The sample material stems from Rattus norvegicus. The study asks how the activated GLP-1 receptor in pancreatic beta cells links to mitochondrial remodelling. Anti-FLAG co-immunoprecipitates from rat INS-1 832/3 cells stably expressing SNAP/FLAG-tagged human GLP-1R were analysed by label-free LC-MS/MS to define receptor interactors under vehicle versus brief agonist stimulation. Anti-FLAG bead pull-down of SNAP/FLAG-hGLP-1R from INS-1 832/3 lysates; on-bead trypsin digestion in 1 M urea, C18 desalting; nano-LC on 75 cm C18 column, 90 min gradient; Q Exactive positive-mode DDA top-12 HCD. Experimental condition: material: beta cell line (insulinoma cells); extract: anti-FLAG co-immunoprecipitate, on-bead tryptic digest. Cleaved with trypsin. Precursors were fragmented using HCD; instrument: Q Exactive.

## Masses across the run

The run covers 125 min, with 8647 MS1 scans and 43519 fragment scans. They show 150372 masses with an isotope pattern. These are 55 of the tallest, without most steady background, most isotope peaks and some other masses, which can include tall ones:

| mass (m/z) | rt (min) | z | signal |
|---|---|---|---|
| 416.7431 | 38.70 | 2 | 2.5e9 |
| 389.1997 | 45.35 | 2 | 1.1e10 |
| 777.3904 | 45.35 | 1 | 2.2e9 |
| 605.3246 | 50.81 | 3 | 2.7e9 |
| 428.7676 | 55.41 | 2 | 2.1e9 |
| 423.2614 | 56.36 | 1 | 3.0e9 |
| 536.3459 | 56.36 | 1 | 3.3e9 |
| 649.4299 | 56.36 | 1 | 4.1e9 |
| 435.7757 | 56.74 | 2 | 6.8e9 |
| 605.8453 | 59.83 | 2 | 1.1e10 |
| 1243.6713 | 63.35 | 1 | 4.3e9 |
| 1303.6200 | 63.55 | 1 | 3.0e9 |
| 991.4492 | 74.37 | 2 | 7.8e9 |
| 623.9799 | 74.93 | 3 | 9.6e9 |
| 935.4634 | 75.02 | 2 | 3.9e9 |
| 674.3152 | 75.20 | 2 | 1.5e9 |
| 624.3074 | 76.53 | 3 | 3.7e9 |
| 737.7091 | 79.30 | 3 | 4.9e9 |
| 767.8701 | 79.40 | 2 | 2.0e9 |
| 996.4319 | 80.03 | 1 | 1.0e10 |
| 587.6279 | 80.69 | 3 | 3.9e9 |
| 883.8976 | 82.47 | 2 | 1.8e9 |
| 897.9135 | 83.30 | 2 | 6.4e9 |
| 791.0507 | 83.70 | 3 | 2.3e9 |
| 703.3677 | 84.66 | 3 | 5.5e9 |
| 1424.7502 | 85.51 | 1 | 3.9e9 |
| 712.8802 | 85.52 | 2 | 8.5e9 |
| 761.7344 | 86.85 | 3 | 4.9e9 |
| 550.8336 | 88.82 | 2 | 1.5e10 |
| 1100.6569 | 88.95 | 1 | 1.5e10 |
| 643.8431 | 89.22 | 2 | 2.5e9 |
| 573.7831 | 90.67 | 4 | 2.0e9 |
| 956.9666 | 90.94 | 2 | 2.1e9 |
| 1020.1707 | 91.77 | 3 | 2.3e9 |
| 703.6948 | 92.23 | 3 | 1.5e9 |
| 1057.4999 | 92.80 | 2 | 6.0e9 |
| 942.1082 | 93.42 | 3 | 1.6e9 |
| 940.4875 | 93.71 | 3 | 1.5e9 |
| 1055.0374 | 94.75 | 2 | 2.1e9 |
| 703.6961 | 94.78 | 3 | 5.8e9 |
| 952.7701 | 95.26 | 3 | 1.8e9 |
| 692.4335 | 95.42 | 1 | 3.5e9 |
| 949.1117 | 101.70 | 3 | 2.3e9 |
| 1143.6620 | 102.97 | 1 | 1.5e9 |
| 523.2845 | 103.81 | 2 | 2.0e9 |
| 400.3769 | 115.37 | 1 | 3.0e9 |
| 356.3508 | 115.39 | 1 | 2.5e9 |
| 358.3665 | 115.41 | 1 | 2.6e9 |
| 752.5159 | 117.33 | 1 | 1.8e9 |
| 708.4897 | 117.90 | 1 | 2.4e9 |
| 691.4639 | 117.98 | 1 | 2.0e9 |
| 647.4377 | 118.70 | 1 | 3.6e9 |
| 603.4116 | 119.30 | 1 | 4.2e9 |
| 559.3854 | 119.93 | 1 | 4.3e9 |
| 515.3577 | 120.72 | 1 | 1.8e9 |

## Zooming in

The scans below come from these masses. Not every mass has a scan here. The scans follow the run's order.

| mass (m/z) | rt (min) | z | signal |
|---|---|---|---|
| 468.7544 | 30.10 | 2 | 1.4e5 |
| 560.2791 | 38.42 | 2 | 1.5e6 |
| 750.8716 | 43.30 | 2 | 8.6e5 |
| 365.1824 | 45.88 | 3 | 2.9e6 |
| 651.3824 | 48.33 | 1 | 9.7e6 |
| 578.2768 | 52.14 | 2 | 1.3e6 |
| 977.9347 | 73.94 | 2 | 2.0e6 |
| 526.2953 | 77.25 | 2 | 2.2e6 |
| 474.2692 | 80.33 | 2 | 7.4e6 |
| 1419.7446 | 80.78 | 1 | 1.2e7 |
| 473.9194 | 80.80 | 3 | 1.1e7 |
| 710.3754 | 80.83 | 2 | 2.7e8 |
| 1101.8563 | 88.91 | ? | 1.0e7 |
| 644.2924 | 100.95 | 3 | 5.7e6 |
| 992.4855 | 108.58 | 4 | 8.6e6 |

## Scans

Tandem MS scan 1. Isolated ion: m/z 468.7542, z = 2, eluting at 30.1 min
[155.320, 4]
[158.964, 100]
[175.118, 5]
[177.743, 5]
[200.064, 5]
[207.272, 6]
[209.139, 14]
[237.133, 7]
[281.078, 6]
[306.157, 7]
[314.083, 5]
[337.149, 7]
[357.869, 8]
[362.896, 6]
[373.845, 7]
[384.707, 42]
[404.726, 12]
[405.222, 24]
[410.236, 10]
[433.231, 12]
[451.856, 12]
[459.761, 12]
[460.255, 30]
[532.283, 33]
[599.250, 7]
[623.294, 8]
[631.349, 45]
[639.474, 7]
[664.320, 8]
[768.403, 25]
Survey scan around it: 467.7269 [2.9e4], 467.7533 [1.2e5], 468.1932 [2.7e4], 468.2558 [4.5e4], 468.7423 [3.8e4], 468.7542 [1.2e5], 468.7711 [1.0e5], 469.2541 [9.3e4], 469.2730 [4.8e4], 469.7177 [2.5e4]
Peak identities: [(175.118, "y1"), (532.283, "y5"), (631.349, "y6"), (768.403, "y7"), (384.707, "y7²⁺"), (433.231, "y8²⁺"), (306.157, "b3"), (405.222, "b4"), (209.139, "internal-HV-CO"), (237.133, "internal-HV")]
Top hit: APHVQASAR
Probability correct: 0.99

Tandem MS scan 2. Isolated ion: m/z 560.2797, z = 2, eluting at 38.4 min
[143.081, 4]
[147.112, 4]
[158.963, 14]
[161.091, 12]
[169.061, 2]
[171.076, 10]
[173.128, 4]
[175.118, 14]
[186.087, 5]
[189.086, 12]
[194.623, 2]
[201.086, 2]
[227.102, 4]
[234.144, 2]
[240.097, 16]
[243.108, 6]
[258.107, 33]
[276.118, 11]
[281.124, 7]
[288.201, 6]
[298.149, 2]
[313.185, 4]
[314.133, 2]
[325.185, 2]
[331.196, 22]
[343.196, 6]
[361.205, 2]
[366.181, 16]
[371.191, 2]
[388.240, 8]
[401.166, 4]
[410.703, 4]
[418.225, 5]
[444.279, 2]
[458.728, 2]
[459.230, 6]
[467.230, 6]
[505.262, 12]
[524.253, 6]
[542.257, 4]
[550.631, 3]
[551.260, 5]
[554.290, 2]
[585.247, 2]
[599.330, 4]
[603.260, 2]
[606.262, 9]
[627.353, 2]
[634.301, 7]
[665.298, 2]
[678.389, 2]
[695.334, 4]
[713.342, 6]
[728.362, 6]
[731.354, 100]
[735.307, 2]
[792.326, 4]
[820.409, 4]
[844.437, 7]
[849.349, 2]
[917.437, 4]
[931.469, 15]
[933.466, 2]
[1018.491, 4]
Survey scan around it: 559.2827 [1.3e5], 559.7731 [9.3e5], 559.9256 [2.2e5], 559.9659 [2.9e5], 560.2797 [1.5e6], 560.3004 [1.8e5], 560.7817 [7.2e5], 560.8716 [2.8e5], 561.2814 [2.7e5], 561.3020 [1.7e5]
Peak identities: [(147.112, "y1"), (234.144, "y2"), (331.196, "y3"), (418.225, "y4"), (505.262, "y5"), (634.301, "y6"), (731.354, "y7"), (366.181, "y7²⁺"), (844.437, "y8"), (931.469, "y9"), (1018.491, "y10"), (189.086, "b2"), (276.118, "b3"), (313.185, "y3-H2O"), (713.342, "y7-H2O"), (171.076, "b2-H2O"), (258.107, "b3-H2O"), (371.191, "b4-H2O"), (161.091, "a2"), (227.102, "internal-PE"), (314.133, "internal-PES"), (401.166, "internal-PESS"), (585.247, "internal-PESSPS")]
Top hit: TSSLPESSPSK
Probability correct: 0.99

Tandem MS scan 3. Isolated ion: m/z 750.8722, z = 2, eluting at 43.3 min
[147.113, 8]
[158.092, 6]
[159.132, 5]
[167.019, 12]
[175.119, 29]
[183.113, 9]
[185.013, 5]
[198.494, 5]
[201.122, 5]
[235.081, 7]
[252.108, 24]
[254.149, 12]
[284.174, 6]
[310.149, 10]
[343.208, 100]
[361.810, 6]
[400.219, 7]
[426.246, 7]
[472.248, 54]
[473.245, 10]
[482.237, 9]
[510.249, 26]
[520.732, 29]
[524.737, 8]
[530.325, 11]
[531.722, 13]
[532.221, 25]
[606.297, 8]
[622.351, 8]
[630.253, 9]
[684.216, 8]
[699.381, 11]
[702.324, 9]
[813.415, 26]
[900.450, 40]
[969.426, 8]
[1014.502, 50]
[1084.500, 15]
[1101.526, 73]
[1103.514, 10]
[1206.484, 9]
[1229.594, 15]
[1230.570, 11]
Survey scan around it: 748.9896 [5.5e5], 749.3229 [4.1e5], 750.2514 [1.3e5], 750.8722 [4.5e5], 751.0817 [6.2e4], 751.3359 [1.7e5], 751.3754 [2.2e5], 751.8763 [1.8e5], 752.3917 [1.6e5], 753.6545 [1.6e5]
Peak identities: [(175.119, "y1"), (343.208, "y3"), (472.248, "y4"), (699.381, "y6"), (813.415, "y7"), (900.450, "y8"), (1014.502, "y9"), (1101.526, "y10"), (1229.594, "y11"), (201.122, "b2"), (400.219, "b4"), (158.092, "y1-NH3"), (1084.500, "y10-NH3"), (606.297, "y11-H2O²⁺"), (183.113, "b2-H2O"), (254.149, "b3-H2O")]
Top hit: LSAQSNSNNIEPAR
Probability correct: 0.99

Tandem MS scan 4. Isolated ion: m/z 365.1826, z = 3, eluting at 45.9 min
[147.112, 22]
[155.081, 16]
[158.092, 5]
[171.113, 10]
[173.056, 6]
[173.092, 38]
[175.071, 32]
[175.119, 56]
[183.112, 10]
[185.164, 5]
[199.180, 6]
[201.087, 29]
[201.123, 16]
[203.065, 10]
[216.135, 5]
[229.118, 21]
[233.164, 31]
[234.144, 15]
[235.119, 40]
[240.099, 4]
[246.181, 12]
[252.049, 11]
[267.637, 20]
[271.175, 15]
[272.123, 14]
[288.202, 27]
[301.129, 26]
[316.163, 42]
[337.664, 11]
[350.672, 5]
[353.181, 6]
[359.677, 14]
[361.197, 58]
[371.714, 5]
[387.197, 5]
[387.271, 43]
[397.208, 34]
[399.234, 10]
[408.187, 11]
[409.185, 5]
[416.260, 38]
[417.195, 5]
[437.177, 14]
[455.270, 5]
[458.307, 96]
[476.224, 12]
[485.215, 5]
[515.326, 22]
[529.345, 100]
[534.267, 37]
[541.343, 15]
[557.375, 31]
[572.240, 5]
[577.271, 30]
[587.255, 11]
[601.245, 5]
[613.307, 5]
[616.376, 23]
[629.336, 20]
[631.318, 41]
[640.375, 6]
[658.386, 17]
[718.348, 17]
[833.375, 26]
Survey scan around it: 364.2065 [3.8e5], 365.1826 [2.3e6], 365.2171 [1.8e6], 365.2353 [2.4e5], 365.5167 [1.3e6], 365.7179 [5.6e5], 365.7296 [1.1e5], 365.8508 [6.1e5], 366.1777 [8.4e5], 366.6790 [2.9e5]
Peak identities: [(147.112, "y1"), (234.144, "y2"), (397.208, "y3"), (534.267, "y4"), (267.637, "y4²⁺"), (631.318, "y5"), (316.163, "y5²⁺"), (718.348, "y6"), (359.677, "y6²⁺"), (833.375, "y7"), (417.195, "y7²⁺"), (216.135, "y2-H2O"), (613.307, "y5-H2O"), (350.672, "y6-H2O²⁺"), (408.187, "y7-H2O²⁺"), (233.164, "a2"), (437.177, "internal-DSPH"), (485.215, "internal-SPHY")]
Top hit: FLDSPHYSK
Probability correct: 0.99
Another precursor seems to contribute: GDVAVIR (2+, m/z 365.22): b2 173.056, y1 175.119, b3 272.123, y2 288.202, y3 387.271, y4 458.307, y5 557.375

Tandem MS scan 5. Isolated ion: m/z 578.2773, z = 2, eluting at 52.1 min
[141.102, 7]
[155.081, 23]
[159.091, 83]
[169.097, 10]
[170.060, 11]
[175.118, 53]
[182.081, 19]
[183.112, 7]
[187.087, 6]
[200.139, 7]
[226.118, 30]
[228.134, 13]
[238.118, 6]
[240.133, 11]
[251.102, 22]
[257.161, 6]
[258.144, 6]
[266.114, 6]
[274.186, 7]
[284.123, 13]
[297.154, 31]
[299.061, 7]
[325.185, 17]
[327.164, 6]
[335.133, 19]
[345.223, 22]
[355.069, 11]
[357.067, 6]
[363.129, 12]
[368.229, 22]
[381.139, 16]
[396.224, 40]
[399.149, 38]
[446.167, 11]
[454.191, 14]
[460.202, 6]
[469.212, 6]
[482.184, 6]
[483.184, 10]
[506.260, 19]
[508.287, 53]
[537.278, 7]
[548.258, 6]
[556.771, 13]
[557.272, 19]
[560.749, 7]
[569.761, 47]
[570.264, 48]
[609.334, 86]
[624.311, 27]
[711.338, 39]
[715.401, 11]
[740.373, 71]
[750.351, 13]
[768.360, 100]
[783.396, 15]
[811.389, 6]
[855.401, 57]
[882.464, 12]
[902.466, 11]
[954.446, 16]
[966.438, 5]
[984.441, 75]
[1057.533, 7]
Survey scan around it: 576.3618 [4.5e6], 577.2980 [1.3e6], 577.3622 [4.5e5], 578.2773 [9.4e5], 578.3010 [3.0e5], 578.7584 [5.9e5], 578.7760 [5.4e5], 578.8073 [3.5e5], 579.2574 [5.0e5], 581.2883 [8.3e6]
Peak identities: [(175.118, "y1"), (274.186, "y2"), (345.223, "y3"), (508.287, "y4"), (609.334, "y5"), (740.373, "y6"), (855.401, "y7"), (984.441, "y8"), (257.161, "y2-NH3"), (966.438, "y8-H2O"), (284.123, "b2-NH3"), (399.149, "b3-NH3"), (569.761, "precursor-NH3²⁺"), (570.264, "precursor-NH3²⁺ iso1")]
Top hit: [Carbamyl]-KEDMTYAVR
Probability correct: 0.90

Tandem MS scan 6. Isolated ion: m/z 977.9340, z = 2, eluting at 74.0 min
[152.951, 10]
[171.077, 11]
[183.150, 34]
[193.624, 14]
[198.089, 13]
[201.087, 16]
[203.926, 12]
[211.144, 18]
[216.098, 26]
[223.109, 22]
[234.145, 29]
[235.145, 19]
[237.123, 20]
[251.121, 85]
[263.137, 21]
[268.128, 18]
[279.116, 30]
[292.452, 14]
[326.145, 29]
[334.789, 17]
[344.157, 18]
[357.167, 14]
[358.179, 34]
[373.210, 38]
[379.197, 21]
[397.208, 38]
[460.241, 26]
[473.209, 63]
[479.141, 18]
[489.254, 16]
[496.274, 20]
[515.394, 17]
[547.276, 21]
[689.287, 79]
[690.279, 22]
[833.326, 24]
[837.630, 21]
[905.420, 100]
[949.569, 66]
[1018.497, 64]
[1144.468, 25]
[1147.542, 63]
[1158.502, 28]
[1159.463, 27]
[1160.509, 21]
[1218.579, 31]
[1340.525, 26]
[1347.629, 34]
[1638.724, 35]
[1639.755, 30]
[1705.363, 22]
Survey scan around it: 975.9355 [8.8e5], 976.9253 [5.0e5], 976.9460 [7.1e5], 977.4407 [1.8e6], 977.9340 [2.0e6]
Peak identities: [(373.210, "y3"), (460.241, "y4"), (547.276, "y5"), (905.420, "y8"), (1018.497, "y9"), (1147.542, "y10"), (1218.579, "y11"), (1347.629, "y12"), (279.116, "b2"), (251.121, "a2")]
Top hit: MFAEEEAELTQESSPEK
Probability correct: 0.99

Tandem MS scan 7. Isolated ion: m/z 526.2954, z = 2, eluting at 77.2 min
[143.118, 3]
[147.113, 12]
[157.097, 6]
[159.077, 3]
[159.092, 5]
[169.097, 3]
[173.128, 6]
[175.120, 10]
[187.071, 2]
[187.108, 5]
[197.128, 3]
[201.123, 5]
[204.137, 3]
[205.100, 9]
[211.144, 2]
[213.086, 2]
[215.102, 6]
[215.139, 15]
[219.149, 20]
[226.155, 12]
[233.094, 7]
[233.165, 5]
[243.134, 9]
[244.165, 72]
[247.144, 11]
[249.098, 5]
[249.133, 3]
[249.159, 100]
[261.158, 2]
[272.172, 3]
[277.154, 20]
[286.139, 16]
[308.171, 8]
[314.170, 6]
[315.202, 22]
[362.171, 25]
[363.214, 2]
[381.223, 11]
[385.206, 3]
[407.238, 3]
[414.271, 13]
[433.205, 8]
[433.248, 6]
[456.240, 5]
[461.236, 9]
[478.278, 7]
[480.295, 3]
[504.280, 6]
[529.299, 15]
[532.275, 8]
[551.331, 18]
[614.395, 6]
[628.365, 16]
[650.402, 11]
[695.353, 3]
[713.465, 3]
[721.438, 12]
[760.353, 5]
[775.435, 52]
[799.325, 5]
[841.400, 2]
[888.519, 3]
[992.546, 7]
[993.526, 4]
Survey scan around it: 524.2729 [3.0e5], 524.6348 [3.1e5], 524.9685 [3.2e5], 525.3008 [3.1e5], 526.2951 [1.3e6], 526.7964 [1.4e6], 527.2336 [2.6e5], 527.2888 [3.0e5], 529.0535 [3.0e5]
Peak identities: [(147.113, "y1"), (244.165, "y2"), (315.202, "y3"), (414.271, "y4"), (529.299, "y5"), (628.365, "y6"), (775.435, "y7"), (888.519, "y8"), (277.154, "b2"), (226.155, "y2-H2O"), (249.159, "a2"), (169.097, "internal-AP"), (187.108, "internal-VD-CO"), (215.102, "internal-VD"), (219.149, "internal-FV-CO"), (233.165, "internal-IF-CO"), (247.144, "internal-FV"), (261.158, "internal-IF"), (286.139, "internal-DVA"), (314.170, "internal-VDV"), (362.171, "internal-FVD"), (385.206, "internal-VDVA"), (461.236, "internal-FVDV")]
Top hit: YIFVDVAPK
Probability correct: 0.99

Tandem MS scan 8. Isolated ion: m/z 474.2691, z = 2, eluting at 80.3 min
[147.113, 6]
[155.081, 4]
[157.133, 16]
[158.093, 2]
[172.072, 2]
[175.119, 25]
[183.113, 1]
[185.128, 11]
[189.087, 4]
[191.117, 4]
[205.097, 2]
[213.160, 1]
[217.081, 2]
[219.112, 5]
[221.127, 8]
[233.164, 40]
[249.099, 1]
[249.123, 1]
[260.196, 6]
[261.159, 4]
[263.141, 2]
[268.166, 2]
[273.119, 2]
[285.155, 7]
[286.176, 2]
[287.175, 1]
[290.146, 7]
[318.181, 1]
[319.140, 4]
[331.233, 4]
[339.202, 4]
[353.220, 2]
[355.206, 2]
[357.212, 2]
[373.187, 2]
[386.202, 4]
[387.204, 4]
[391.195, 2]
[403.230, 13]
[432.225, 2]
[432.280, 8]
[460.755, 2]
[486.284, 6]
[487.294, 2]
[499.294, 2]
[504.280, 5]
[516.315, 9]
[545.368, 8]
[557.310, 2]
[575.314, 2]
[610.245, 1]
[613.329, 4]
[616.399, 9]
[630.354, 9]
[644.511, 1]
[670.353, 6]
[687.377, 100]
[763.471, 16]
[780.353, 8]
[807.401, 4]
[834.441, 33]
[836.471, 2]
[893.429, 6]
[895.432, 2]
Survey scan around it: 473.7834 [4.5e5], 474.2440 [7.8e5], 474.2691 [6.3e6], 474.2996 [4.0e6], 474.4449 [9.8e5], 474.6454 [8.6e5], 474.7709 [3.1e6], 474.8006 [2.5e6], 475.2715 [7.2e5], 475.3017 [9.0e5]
Peak identities: [(175.119, "y1"), (290.146, "y2"), (403.230, "y3"), (516.315, "y4"), (630.354, "y5"), (687.377, "y6"), (834.441, "y7"), (261.159, "b2"), (318.181, "b3"), (432.225, "b4"), (158.093, "y1-NH3"), (273.119, "y2-NH3"), (386.202, "y3-NH3"), (613.329, "y5-NH3"), (670.353, "y6-NH3"), (233.164, "a2"), (172.072, "internal-GN"), (205.097, "internal-FG"), (285.155, "internal-GNI"), (319.140, "internal-FGN")]
Top hit: LFGNILDR
Probability correct: 0.99
Another precursor seems to contribute: IAFAITAIK (2+, m/z 474.30): y1 147.113, b2 185.128, y2 260.196, y3 331.233, y4 432.280, y5 545.368, y6 616.399, y7 763.471

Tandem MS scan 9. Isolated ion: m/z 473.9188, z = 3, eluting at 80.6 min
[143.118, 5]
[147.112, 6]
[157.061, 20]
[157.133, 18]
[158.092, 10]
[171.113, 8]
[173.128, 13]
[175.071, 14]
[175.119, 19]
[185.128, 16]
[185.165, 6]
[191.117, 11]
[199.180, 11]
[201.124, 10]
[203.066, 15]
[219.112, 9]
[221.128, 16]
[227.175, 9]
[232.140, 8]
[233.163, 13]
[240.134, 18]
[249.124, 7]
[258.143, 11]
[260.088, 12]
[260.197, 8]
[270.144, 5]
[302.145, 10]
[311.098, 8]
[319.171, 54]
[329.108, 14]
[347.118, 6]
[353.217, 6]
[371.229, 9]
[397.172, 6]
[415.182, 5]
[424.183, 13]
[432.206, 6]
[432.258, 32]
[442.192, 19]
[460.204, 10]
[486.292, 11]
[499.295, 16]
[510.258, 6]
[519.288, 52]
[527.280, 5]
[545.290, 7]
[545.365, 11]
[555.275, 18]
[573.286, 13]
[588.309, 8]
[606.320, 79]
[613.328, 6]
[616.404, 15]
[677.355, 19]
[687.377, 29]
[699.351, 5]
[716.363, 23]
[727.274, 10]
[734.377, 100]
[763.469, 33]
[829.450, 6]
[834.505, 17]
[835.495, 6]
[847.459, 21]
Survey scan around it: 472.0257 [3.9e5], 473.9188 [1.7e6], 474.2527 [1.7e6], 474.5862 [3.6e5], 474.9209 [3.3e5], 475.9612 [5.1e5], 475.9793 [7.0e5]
Peak identities: [(175.119, "y1"), (232.140, "y2"), (319.171, "y3"), (432.258, "y4"), (519.288, "y5"), (606.320, "y6"), (677.355, "y7"), (734.377, "y8"), (847.459, "y9"), (203.066, "b2"), (260.088, "b3"), (347.118, "b4"), (460.204, "b5"), (573.286, "b6"), (158.092, "y1-NH3"), (302.145, "y3-NH3"), (588.309, "y6-H2O"), (716.363, "y8-H2O"), (829.450, "y9-H2O"), (329.108, "b4-H2O"), (442.192, "b5-H2O"), (555.275, "b6-H2O"), (175.071, "a2"), (432.206, "a5"), (545.290, "a6"), (143.118, "internal-LG-CO"), (171.113, "internal-LG"), (173.128, "internal-SL-CO"), (199.180, "internal-LL-CO"), (201.124, "internal-SL"), (227.175, "internal-LL"), (240.134, "internal-GSL-H2O"), (258.143, "internal-GSL"), (371.229, "internal-GSLL")]
Top hit: SDGSLLLGASSLSGR
Probability correct: 0.99

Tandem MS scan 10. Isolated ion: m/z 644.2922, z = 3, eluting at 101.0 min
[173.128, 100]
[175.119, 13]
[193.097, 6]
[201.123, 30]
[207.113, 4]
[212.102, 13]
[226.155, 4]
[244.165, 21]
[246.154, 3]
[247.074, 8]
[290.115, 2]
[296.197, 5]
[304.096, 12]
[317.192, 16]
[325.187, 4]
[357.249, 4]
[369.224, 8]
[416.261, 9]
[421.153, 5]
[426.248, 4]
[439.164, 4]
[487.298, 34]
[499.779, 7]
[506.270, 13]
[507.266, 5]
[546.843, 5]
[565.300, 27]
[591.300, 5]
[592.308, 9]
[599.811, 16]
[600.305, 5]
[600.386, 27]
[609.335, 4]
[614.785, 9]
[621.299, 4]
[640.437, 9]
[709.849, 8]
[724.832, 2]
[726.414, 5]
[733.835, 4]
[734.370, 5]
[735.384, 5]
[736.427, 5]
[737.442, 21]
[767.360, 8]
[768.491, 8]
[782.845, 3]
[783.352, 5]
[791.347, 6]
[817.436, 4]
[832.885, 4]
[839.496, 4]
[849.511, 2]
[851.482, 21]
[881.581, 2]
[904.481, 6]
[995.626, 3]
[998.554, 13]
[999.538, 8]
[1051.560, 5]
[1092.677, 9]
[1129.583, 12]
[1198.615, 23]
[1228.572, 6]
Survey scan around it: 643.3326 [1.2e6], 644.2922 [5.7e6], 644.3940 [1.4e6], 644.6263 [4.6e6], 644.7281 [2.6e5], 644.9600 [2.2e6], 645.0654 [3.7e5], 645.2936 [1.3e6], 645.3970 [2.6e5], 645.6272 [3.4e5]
Peak identities: [(175.119, "y1"), (246.154, "y2"), (317.192, "y3"), (416.261, "y4"), (487.298, "y5"), (600.386, "y6"), (737.442, "y7"), (369.224, "y7²⁺"), (851.482, "y8"), (426.248, "y8²⁺"), (998.554, "y9"), (499.779, "y9²⁺"), (201.123, "b2"), (783.352, "y14-H2O²⁺"), (173.128, "a2")]
Top hit: SLM[Oxidation]DGYCM[Oxidation]FNHLAVAAR
Probability correct: 0.99

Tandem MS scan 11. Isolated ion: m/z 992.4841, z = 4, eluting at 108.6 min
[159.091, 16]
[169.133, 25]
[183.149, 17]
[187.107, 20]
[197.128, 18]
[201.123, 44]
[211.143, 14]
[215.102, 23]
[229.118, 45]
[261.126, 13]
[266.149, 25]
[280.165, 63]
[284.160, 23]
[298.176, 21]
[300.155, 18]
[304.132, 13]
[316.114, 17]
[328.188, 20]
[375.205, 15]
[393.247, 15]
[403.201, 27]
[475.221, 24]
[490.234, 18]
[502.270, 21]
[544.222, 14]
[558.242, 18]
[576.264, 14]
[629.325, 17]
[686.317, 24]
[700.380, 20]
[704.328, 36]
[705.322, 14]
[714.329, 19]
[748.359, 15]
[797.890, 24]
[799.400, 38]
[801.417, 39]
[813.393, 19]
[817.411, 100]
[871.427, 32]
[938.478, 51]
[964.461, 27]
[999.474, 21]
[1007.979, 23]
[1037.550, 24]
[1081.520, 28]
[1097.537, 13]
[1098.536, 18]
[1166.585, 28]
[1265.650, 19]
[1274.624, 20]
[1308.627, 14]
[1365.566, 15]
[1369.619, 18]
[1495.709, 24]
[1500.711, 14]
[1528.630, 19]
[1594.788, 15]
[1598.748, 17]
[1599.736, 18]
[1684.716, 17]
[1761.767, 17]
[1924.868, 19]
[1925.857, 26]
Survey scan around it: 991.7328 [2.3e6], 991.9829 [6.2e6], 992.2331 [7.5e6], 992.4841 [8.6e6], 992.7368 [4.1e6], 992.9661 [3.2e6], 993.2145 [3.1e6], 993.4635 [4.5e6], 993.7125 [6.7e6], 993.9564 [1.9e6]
Peak identities: -
Top hit: unassigned

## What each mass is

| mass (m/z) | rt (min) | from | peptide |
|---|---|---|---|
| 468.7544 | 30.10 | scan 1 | APHVQASAR |
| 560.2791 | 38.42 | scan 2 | TSSLPESSPSK |
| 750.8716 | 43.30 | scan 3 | LSAQSNSNNIEPAR |
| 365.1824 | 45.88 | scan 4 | FLDSPHYSK |
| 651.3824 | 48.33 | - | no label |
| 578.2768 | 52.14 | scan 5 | [Carbamyl]-KEDMTYAVR |
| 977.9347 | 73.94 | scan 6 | MFAEEEAELTQESSPEK |
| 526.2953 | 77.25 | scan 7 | YIFVDVAPK |
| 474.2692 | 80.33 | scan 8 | LFGNILDR |
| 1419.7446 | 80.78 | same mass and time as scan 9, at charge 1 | SDGSLLLGASSLSGR |
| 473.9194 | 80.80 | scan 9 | SDGSLLLGASSLSGR |
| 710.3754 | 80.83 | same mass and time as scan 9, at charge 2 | SDGSLLLGASSLSGR |
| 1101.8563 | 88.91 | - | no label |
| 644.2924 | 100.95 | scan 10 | SLM[Oxidation]DGYCM[Oxidation]FNHLAVAAR |
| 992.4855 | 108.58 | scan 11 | no label |